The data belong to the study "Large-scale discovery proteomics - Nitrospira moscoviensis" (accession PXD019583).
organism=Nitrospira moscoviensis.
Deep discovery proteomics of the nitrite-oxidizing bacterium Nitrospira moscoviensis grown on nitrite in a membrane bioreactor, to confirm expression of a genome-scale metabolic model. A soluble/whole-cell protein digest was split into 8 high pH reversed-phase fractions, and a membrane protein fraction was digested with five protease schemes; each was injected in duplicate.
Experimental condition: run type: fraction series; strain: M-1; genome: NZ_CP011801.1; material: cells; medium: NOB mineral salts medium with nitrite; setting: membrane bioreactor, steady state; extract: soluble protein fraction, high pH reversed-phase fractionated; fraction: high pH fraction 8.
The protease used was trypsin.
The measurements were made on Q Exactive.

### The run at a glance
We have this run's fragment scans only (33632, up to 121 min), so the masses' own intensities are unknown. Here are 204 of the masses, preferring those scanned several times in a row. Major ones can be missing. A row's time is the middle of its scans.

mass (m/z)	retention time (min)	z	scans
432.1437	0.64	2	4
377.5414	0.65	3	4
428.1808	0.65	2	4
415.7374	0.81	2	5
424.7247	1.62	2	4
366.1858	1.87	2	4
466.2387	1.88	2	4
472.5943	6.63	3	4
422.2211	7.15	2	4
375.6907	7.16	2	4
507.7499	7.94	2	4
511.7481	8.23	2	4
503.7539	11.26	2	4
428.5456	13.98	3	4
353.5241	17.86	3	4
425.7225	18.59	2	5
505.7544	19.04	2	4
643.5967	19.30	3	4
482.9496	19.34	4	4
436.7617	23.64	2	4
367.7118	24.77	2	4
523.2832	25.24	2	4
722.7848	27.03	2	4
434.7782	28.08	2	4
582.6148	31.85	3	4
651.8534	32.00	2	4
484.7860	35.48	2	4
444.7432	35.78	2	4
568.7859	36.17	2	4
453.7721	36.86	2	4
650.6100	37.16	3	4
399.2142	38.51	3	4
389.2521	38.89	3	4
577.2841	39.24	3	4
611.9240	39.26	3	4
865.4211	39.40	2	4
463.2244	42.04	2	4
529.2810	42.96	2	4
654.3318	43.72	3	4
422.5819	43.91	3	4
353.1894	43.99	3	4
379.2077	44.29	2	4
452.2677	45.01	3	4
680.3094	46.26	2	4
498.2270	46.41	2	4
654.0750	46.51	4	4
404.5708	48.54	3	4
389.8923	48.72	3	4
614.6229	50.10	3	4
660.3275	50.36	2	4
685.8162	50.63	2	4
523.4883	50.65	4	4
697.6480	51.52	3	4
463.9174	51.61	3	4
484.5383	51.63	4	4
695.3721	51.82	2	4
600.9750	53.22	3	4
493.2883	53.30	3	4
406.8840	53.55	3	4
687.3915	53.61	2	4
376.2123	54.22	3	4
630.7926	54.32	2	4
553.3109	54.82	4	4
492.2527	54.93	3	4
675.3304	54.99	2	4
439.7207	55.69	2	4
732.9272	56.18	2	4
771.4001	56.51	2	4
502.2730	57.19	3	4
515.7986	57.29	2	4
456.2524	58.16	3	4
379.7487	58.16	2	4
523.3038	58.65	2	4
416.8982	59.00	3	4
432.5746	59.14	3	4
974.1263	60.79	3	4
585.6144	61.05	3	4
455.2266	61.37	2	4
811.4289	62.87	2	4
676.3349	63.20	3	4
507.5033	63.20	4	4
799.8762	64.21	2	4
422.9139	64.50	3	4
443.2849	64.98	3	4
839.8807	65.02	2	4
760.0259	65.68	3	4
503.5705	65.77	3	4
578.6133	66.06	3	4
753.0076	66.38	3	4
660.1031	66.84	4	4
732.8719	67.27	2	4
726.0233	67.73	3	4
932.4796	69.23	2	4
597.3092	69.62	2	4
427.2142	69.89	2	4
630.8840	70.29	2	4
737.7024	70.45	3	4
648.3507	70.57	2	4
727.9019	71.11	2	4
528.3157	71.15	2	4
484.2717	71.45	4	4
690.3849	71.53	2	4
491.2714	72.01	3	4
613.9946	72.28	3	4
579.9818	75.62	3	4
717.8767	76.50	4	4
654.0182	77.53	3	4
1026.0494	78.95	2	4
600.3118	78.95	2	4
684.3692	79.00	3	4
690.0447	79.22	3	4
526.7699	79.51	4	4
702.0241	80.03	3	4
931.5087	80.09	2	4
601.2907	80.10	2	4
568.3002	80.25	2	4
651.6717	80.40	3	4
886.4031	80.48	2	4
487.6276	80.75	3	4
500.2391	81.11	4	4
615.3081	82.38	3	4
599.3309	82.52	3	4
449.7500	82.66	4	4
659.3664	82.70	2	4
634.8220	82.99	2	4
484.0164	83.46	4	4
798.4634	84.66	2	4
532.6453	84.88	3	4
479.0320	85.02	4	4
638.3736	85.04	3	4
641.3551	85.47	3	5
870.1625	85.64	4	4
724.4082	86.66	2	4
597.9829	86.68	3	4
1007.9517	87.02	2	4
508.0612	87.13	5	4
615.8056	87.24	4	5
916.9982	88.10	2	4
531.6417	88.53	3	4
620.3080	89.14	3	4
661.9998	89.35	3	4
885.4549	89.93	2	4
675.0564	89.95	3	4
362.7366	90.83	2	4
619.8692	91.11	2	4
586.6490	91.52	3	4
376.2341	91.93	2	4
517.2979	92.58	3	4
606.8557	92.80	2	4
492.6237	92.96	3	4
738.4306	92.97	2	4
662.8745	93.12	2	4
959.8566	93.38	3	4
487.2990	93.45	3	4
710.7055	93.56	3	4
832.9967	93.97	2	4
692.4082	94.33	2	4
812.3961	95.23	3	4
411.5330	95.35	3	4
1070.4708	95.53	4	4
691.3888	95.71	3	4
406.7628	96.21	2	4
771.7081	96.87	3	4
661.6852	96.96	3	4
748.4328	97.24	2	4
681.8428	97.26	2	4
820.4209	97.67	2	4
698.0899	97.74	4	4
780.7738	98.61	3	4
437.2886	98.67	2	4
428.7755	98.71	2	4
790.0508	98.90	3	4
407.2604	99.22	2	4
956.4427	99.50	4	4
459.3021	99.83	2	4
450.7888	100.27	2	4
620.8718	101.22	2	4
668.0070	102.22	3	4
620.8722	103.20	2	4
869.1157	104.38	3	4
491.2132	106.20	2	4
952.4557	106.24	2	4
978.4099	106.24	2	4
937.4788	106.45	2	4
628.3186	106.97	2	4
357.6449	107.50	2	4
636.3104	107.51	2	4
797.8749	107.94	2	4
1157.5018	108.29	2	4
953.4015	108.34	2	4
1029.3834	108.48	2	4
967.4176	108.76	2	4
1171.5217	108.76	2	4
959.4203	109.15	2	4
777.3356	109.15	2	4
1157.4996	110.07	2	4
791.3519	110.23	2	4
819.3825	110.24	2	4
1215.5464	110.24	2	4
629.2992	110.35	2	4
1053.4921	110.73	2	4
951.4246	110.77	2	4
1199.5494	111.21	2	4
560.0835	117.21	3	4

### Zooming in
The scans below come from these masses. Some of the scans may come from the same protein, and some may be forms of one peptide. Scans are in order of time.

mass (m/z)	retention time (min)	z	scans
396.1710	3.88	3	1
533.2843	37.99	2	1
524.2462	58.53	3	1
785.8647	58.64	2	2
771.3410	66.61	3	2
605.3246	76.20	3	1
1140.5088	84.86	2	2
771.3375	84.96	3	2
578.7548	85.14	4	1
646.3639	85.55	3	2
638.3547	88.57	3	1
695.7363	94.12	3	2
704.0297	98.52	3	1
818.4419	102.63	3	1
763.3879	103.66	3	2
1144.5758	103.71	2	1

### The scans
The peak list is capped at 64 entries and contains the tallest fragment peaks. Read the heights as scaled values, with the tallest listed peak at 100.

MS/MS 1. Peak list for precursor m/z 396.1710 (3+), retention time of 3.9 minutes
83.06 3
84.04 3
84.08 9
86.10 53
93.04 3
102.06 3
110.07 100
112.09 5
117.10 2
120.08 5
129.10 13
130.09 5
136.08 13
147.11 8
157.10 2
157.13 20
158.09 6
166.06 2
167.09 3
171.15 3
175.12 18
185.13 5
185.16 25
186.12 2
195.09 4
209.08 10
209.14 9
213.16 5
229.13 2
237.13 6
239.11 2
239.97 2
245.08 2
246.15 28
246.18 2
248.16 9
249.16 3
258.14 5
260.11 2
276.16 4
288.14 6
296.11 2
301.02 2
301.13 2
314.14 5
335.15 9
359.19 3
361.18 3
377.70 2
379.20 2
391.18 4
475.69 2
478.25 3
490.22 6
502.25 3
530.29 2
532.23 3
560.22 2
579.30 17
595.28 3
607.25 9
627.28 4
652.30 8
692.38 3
Peak annotations:
175.12 → y1 +R
246.15 → y2 +A
361.18 → y3 +D
490.22 → y4 +E
627.28 → y5 +H
314.14 → y5^2+
475.69 → y7^2+ +C[Carbamidomethyl]Y
237.13 → b2 +HV
560.22 → b4 +C[Carbamidomethyl]Y
158.09 → y1-NH3
229.13 → y2-NH3
209.14 → a2
532.23 → a4
84.04 → imm(E-H2O)
102.06 → imm(E)
110.07 → imm(H)
112.09 → imm(R-NH3)
136.08 → imm(Y)
Peptide call: HVC[Carbamidomethyl]YHEDAR
Confidence: 0.99
Source protein: Exodeoxyribonuclease III (xthA, A0A0K2GJN9)

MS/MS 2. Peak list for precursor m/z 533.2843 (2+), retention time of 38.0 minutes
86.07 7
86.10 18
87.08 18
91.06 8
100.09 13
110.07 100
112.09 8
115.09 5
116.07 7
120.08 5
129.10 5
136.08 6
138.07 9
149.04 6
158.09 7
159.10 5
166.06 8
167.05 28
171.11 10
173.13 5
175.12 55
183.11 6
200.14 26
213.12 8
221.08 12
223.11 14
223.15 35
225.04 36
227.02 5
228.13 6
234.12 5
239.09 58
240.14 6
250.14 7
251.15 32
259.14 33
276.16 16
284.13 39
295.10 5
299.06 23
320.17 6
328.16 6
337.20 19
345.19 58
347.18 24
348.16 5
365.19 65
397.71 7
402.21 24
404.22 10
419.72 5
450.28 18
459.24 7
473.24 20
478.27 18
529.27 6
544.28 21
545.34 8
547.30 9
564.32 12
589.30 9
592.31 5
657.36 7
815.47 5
Peak annotations:
175.12 → y1 +R
545.34 → y5
815.47 → y8 +NGV
158.09 → y1-NH3
223.11 → a2
86.10 → imm(L/I)
112.09 → imm(R-NH3)
136.08 → imm(Y)
Peptide call: SYNGVAVLSR
Confidence: 0.90
Source protein: Exodeoxyribonuclease III (xthA, A0A0K2GJN9)

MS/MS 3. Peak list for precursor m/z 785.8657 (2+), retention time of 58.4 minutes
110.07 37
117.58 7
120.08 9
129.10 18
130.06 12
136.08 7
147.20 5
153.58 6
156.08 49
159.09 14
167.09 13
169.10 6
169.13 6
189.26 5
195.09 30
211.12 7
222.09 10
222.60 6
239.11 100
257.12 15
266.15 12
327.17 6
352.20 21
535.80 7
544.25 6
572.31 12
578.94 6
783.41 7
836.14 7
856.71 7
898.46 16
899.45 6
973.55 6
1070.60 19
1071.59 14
Peak annotations:
156.08 → y1 +H
257.12 → y2 +T
544.25 → y4 +TW
239.11 → b2 +TH
352.20 → b3 +I
211.12 → a2
110.07 → imm(H)
120.08 → imm(F)
159.09 → imm(W)
Peptide call: THIGQEVDFTWTH
Confidence: 0.80
Source protein: Alginate export domain-containing protein (NITMOv2_4425, A0A0K2GIM6), if the peptide is right

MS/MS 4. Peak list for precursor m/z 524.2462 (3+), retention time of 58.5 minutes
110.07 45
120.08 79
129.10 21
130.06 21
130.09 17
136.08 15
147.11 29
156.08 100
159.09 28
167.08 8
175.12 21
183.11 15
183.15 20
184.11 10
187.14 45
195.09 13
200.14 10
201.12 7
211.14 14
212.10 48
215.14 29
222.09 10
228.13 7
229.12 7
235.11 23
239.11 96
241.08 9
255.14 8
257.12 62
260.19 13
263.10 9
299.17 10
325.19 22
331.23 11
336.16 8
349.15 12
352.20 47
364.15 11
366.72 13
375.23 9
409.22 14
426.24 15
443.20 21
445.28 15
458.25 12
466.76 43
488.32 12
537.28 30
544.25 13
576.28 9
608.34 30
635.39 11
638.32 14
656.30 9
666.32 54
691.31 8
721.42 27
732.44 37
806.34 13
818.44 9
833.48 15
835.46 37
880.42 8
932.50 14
Peak annotations:
156.08 → y1 +H
257.12 → y2 +T
443.20 → y3 +W
544.25 → y4 +T
691.31 → y5 +F
806.34 → y6 +D
239.11 → b2 +TH
352.20 → b3 +I
409.22 → b4 +G
537.28 → b5 +Q
666.32 → b6 +E
880.42 → b8 +VD
638.32 → a6
201.12 → internal EV-CO
229.12 → internal EV
235.11 → internal DF-CO
263.10 → internal DF
299.17 → internal IGQ
364.15 → internal DFT
110.07 → imm(H)
120.08 → imm(F)
159.09 → imm(W)
Peptide call: THIGQEVDFTWTH
Confidence: 0.99
Source protein: Alginate export domain-containing protein (NITMOv2_4425, A0A0K2GIM6)

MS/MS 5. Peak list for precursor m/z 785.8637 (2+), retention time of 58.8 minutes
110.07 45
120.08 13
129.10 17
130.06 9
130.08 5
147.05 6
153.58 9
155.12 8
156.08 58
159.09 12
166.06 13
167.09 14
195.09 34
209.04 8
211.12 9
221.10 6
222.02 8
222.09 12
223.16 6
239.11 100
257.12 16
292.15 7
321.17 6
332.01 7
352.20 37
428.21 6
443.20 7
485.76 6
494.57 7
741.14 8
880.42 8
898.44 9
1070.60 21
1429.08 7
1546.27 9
Same neutral mass as scan 4, at another charge and at about the same time. The peaks in common include scan 4's b2, b3, y1, y2 and y3.
Peak annotations:
156.08 → y1 +H
257.12 → y2 +T
443.20 → y3 +W
239.11 → b2 +TH
352.20 → b3 +I
221.10 → b2-H2O
211.12 → a2
428.21 → internal IGQE
110.07 → imm(H)
120.08 → imm(F)
159.09 → imm(W)
Peptide call: THIGQEVDFTWTH
Confidence: 0.99
Source protein: Alginate export domain-containing protein (NITMOv2_4425, A0A0K2GIM6)

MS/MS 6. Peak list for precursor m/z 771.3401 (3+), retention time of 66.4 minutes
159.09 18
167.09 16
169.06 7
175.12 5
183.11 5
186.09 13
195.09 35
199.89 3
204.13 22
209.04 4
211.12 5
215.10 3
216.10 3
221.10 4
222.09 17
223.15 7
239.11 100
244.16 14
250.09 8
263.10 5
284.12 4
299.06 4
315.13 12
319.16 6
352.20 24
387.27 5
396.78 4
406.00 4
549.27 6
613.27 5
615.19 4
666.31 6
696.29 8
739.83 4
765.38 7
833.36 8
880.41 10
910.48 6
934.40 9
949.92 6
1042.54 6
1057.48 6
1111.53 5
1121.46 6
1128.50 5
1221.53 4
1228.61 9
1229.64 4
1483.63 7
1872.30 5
Compared with scan 4, this peptide measures about 741.28 Da heavier. The peaks in common include that scan's b2, b3, b6 and b8.
Peak annotations:
204.13 → y2 +GK
319.16 → y3 +D
613.27 → y5 +FM[Oxidation]
239.11 → b2 +TH
352.20 → b3 +I
666.31 → b6 +GQE
765.38 → b7 +V
880.41 → b8 +D
549.27 → y5-CH4SO
696.29 → y6-CH4SO
833.36 → y7-CH4SO
934.40 → y8-CH4SO
1221.53 → y10-CH4SO
1483.63 → y12-CH4SO
221.10 → b2-H2O
211.12 → a2
186.09 → internal GQ
215.10 → internal VD
263.10 → internal DF
315.13 → internal GQE
159.09 → imm(W)
Peptide call: THIGQEVDFTWTHM[Oxidation]FM[Oxidation]DGK
Confidence: 0.90
Source protein: Alginate export domain-containing protein (NITMOv2_4425, A0A0K2GIM6)

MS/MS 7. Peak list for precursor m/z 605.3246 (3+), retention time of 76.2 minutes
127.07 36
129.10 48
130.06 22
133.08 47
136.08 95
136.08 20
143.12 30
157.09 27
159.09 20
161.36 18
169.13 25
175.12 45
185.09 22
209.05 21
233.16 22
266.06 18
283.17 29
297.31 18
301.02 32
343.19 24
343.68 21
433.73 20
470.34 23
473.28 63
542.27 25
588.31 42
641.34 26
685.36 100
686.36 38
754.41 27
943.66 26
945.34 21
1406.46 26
Peak annotations:
175.12 → y1 +R
473.28 → y5
588.31 → y6 +D
685.36 → y7 +P
343.19 → y7^2+
542.27 → b5
641.34 → b6 +V
754.41 → b7 +L
Peptide call: FASHVVLLFDPDAAGVR
Confidence: 0.90
Source protein: DNA primase (dnaG, A0A0K2G8I1)

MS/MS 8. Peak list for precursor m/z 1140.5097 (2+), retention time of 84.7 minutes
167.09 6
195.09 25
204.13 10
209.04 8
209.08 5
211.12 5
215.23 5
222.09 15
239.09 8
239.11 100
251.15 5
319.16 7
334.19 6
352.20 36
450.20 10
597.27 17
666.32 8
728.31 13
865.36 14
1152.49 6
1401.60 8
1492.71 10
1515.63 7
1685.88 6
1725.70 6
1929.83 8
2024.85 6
Compared with scan 6, this peptide measures about 31.99 Da lighter. Shared peaks include that scan's b2, b3, b6, y2 and y3.
Peak annotations:
204.13 → y2 +GK
319.16 → y3 +D
450.20 → y4 +M
597.27 → y5 +F
728.31 → y6 +M
865.36 → y7 +H
1152.49 → y9 +WT
1515.63 → y12 +DFT
239.11 → b2 +TH
352.20 → b3 +I
666.32 → b6 +GQE
2024.85 → y17-NH3
334.19 → b3-H2O
211.12 → a2
251.15 → internal HI
Peptide call: THIGQEVDFTWTHMFMDGK
Confidence: 0.99
Source protein: Alginate export domain-containing protein (NITMOv2_4425, A0A0K2GIM6)

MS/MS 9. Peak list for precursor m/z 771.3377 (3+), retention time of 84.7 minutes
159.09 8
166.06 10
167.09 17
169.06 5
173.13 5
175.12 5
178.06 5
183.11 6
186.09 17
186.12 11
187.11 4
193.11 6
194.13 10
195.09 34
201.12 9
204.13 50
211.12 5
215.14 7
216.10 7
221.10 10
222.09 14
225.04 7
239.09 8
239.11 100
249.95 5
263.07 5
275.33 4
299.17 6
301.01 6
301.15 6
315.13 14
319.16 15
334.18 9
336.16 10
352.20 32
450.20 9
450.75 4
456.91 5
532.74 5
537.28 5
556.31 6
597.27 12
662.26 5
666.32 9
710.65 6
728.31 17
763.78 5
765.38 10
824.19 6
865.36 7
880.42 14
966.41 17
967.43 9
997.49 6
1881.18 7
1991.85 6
Peak annotations:
204.13 → y2 +GK
319.16 → y3 +D
450.20 → y4 +M
597.27 → y5 +F
239.11 → b2 +TH
352.20 → b3 +I
537.28 → b5 +GQ
666.32 → b6 +E
765.38 → b7 +V
880.42 → b8 +D
186.12 → y2-H2O
187.11 → y2-NH3
301.15 → y3-H2O
221.10 → b2-H2O
334.18 → b3-H2O
211.12 → a2
186.09 → internal GQ
299.17 → internal IGQ
315.13 → internal GQE
159.09 → imm(W)
Peptide call: THIGQEVDFTW[Oxidation]THM[Oxidation]FMDGK
Confidence: 0.45
Alternatives: THIGQEVDFTWTHM[Oxidation]FM[Oxidation]DGK (0.30); THIGQEVDFTWTH[Oxidation]M[Oxidation]FMDGK (0.20)
Positional isomers that this scan does not fully resolve.
Source protein: Alginate export domain-containing protein (NITMOv2_4425, A0A0K2GIM6)

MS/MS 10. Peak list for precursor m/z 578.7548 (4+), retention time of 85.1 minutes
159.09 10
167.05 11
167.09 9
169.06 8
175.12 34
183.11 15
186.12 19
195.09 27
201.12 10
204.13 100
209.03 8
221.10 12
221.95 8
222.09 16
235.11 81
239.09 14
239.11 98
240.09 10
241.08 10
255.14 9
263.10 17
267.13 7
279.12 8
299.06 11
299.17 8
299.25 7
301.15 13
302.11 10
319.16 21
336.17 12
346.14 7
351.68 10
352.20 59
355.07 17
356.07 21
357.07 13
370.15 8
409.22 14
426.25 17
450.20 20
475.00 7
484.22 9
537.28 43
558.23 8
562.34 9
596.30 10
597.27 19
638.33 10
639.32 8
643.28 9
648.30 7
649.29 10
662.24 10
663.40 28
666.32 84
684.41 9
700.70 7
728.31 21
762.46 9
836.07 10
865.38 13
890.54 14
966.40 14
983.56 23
Peak annotations:
204.13 → y2 +GK
319.16 → y3 +D
450.20 → y4 +M
597.27 → y5 +F
643.28 → y10^2+
239.11 → b2 +TH
352.20 → b3 +I
409.22 → b4 +G
537.28 → b5 +Q
666.32 → b6 +E
186.12 → y2-H2O
301.15 → y3-H2O
221.10 → b2-H2O
648.30 → b6-H2O
649.29 → b6-NH3
638.33 → a6
235.11 → internal DF-CO
263.10 → internal DF
279.12 → internal FM
299.17 → internal IGQ
159.09 → imm(W)
Peptide call: THIGQEVDFTW[Oxidation]THM[Oxidation]FMDGK
Confidence: 0.45
Alternatives: THIGQEVDFTWTHM[Oxidation]FM[Oxidation]DGK (0.30); THIGQEVDFTWTH[Oxidation]M[Oxidation]FMDGK (0.20)
Positional isomers that this scan does not fully resolve.
Source protein: Alginate export domain-containing protein (NITMOv2_4425, A0A0K2GIM6)

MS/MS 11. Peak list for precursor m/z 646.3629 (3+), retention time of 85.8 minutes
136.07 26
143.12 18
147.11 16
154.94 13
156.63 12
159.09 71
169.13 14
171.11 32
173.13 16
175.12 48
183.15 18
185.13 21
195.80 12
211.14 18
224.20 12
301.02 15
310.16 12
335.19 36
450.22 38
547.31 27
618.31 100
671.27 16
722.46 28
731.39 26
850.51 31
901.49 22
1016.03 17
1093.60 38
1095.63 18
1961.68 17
Peak annotations: nothing assigned
Peptide call: unidentified

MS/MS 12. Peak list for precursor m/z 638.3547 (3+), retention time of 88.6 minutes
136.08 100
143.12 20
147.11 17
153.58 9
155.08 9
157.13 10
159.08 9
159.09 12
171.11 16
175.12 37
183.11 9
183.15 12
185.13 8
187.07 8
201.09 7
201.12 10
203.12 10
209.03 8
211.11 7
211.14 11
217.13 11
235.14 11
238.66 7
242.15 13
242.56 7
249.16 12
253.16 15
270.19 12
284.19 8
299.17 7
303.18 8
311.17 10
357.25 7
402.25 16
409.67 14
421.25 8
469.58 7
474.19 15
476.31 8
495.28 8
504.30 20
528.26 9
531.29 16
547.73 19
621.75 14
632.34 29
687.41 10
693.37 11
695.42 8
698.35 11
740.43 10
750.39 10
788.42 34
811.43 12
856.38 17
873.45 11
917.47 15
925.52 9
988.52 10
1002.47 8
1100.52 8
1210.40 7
Peak annotations:
175.12 → y1 +R
303.18 → y2 +Q
402.25 → y3 +V
531.29 → y4 +E
632.34 → y5 +T
788.42 → y7 +GV
917.47 → y8 +E
988.52 → y9 +A
159.08 → b2 +AS
740.43 → b9
495.28 → b6-H2O
242.15 → internal AGL
Peptide call: ASAGLIVAGLAAEGVTEVQR via the M+1 peak
Confidence: 0.99
Source protein: UDP-N-acetylglucosamine 1-carboxyvinyltransferase (murA, A0A0K2G8H1)

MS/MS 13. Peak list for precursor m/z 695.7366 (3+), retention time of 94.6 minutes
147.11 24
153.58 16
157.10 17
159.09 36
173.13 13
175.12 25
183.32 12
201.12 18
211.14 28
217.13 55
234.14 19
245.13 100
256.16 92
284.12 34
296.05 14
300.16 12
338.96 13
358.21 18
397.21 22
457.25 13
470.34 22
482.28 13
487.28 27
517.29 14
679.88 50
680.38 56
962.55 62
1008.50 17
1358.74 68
Peak annotations: nothing assigned
Peptide call: unassigned

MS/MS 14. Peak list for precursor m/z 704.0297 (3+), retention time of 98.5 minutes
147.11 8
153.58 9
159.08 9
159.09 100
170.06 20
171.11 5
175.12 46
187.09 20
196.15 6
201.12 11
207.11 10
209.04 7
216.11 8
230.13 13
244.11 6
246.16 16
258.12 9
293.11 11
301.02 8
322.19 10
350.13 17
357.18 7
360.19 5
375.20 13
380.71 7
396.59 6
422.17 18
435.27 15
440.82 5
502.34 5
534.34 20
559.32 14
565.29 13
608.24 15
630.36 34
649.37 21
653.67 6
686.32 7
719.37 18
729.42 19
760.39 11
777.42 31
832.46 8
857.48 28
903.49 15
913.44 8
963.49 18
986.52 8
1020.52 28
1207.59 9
Peak annotations:
175.12 → y1 +R
435.27 → y3 +FI
534.34 → y4 +V
649.37 → y5 +D
777.42 → y6 +Q
963.49 → y7 +W
1020.52 → y8 +G
719.37 → b6
360.19 → b6^2+
832.46 → b7 +L
903.49 → b8 +A
760.39 → y6-NH3
565.29 → b10-NH3^2+
216.11 → internal WG-CO
230.13 → internal AW-CO
244.11 → internal WG
258.12 → internal AW
293.11 → internal YE
357.18 → internal EQV
159.09 → imm(W)
Peptide call: KAYEQVLAWGWQDVFIR via the M+1 peak
Confidence: 0.99
Source protein: Exodeoxyribonuclease III (xthA, A0A0K2GJN9)

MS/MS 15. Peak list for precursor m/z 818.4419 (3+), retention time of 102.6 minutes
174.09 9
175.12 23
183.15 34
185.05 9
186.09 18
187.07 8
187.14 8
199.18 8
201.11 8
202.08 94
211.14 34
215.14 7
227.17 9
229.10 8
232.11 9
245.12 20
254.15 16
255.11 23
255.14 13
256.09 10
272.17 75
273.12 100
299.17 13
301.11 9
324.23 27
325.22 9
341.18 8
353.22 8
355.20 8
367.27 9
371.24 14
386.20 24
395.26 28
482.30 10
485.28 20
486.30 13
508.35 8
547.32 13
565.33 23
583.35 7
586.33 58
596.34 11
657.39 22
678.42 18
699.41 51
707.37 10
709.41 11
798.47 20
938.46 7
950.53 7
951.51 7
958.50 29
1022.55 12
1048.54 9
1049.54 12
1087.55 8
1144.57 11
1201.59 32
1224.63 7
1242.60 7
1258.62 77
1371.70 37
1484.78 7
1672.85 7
Peak annotations:
175.12 → y1 +R
272.17 → y2 +P
371.24 → y3 +V
485.28 → y4 +N
586.33 → y5 +T
699.41 → y6 +I
798.47 → y7 +V
958.50 → y8 +C[Carbamidomethyl]
1087.55 → y9 +E
1144.57 → y10 +G
1201.59 → y11 +G
1258.62 → y12 +G
1371.70 → y13 +L
1484.78 → y14 +I
1672.85 → y16 +ST
202.08 → b2 +NS
273.12 → b3 +A
386.20 → b4 +L
596.34 → b6 +PI
709.41 → b7 +L
255.14 → y2-NH3
185.05 → b2-NH3
255.11 → b3-H2O
256.09 → b3-NH3
950.53 → b10-H2O
951.51 → b10-NH3
174.09 → a2
245.12 → a3
183.15 → internal LP-CO
187.07 → internal GE
187.14 → internal TI-CO
199.18 → internal IL-CO
211.14 → internal LP
215.14 → internal TI
227.17 → internal IL
301.11 → internal GGGE
324.23 → internal LPI
395.26 → internal ALPI
482.30 → internal PILAS
583.35 → internal PILAST
Peptide call: NSALPILASTILGGGEC[Carbamidomethyl]VITNVPR via the M+1 peak
Confidence: 0.99
Source protein: UDP-N-acetylglucosamine 1-carboxyvinyltransferase (murA, A0A0K2G8H1)

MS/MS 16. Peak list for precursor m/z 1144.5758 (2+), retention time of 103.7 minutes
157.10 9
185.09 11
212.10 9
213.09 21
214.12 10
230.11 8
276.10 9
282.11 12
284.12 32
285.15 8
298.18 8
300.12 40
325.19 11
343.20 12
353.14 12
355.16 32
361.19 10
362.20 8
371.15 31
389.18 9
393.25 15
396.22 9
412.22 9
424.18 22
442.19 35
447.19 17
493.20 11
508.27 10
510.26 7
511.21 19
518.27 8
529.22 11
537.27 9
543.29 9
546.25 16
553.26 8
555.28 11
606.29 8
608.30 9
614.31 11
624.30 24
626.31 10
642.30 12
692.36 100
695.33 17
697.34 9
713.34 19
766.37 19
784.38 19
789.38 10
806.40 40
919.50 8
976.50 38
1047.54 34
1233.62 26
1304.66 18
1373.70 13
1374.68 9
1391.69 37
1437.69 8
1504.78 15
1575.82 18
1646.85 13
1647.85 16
Peak annotations:
393.25 → y3 +FVK
508.27 → y4 +D
692.36 → y6 +PS
806.40 → y7 +N
976.50 → y9 +GL
1047.54 → y10 +A
1233.62 → y11 +W
1304.66 → y12 +A
1391.69 → y13 +S
1504.78 → y14 +L
1575.82 → y15 +A
1646.85 → y16 +A
185.09 → b2 +SP
300.12 → b3 +D
371.15 → b4 +A
442.19 → b5 +A
529.22 → b6 +S
642.30 → b7 +L
713.34 → b8 +A
784.38 → b9 +A
789.38 → y7-NH3
282.11 → b3-H2O
353.14 → b4-H2O
424.18 → b5-H2O
511.21 → b6-H2O
624.30 → b7-H2O
695.33 → b8-H2O
766.37 → b9-H2O
157.10 → a2
614.31 → a7
212.10 → internal NP
213.09 → internal PD
230.11 → internal AAS
284.12 → internal PDA
285.15 → internal GLN
325.19 → internal LNP
343.20 → internal AASL
355.16 → internal PDAA
412.22 → internal LNPS
447.19 → internal PSDF
546.25 → internal PSDFV
1647.85 → y16 iso1
Peptide call: SPDAASLAALSAWAGLNPSDFVK
Confidence: 0.99
Source protein: XRE family transcriptional regulator (NITMOv2_4844, A0A0K2GKR1)

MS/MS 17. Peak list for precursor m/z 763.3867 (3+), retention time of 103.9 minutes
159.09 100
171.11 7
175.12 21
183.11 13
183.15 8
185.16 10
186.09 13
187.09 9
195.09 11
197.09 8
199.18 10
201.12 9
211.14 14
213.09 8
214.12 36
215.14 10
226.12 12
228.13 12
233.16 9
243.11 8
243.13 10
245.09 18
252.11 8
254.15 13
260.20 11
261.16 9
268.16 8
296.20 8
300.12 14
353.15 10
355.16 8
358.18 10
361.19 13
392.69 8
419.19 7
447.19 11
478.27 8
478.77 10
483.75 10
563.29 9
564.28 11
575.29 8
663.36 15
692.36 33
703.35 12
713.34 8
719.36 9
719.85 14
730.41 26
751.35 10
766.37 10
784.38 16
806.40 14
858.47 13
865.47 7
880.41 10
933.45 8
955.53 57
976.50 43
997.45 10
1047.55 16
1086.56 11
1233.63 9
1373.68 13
The same neutral mass as scan 16, at another charge and at about the same time. Recurring here: that scan's b3, b8, b9, y6, y7, y9, y10 and y11.
Peak annotations:
692.36 → y6
806.40 → y7 +N
976.50 → y9 +GL
1047.55 → y10 +A
1233.63 → y11 +W
300.12 → b3 +SPD
713.34 → b8
784.38 → b9 +A
1373.68 → y13-H2O
766.37 → b9-H2O
355.16 → internal PDAA
447.19 → internal PSDF
159.09 → imm(W)
Peptide call: SPDAASLAALSAWAGLNPSDFVK
Confidence: 0.90
Source protein: XRE family transcriptional regulator (NITMOv2_4844, A0A0K2GKR1)
Looks chimeric with: VNFLLSIPM[Oxidation]LFFM[Oxidation]GAGSHFK (3+, m/z 763.39): b2 214.12, b3 361.19, y5 575.29, y7 703.35, y9 997.45

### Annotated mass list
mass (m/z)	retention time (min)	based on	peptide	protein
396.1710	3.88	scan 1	HVC[Carbamidomethyl]YHEDAR	xthA
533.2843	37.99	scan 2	SYNGVAVLSR	xthA
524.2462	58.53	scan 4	THIGQEVDFTWTH	Alginate export domain-containing protein (A0A0K2GIM6)
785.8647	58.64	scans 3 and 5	THIGQEVDFTWTH	Alginate export domain-containing protein (A0A0K2GIM6)
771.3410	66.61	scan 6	THIGQEVDFTWTHM[Oxidation]FM[Oxidation]DGK	Alginate export domain-containing protein (A0A0K2GIM6)
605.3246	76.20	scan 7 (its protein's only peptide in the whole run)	FASHVVLLFDPDAAGVR	dnaG (rests on one peptide)
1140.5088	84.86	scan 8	THIGQEVDFTWTHMFMDGK	Alginate export domain-containing protein (A0A0K2GIM6)
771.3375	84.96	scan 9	THIGQEVDFTW[Oxidation]THM[Oxidation]FMDGK (site uncertain)	Alginate export domain-containing protein (A0A0K2GIM6)
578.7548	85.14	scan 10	THIGQEVDFTW[Oxidation]THM[Oxidation]FMDGK (site uncertain)	Alginate export domain-containing protein (A0A0K2GIM6)
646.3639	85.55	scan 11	unknown	-
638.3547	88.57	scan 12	ASAGLIVAGLAAEGVTEVQR via the M+1 peak	murA
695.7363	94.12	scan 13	unknown	-
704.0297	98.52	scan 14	KAYEQVLAWGWQDVFIR via the M+1 peak	xthA
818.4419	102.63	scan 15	NSALPILASTILGGGEC[Carbamidomethyl]VITNVPR via the M+1 peak	murA
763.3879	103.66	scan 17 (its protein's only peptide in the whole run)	SPDAASLAALSAWAGLNPSDFVK	XRE family transcriptional regulator (A0A0K2GKR1) (rests on one peptide)
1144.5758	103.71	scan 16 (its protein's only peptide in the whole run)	SPDAASLAALSAWAGLNPSDFVK	XRE family transcriptional regulator (A0A0K2GKR1) (rests on one peptide)

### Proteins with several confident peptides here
- Scans 1, 2 and 14: 3 peptides of Exodeoxyribonuclease III (xthA, A0A0K2GJN9). These scans cover residues 61-70 and 165-190 of its 257 residues.
- Scans 4, 5, 6, 8, 9 and 10: 2 peptides of Alginate export domain-containing protein (NITMOv2_4425, A0A0K2GIM6). These scans cover residues 513-531 of its 568 residues. Scan 3 may belong here too.
- Scans 12 and 15: 2 peptides of UDP-N-acetylglucosamine 1-carboxyvinyltransferase (murA, A0A0K2G8H1). These scans cover residues 23-46 and 371-390 of its 427 residues.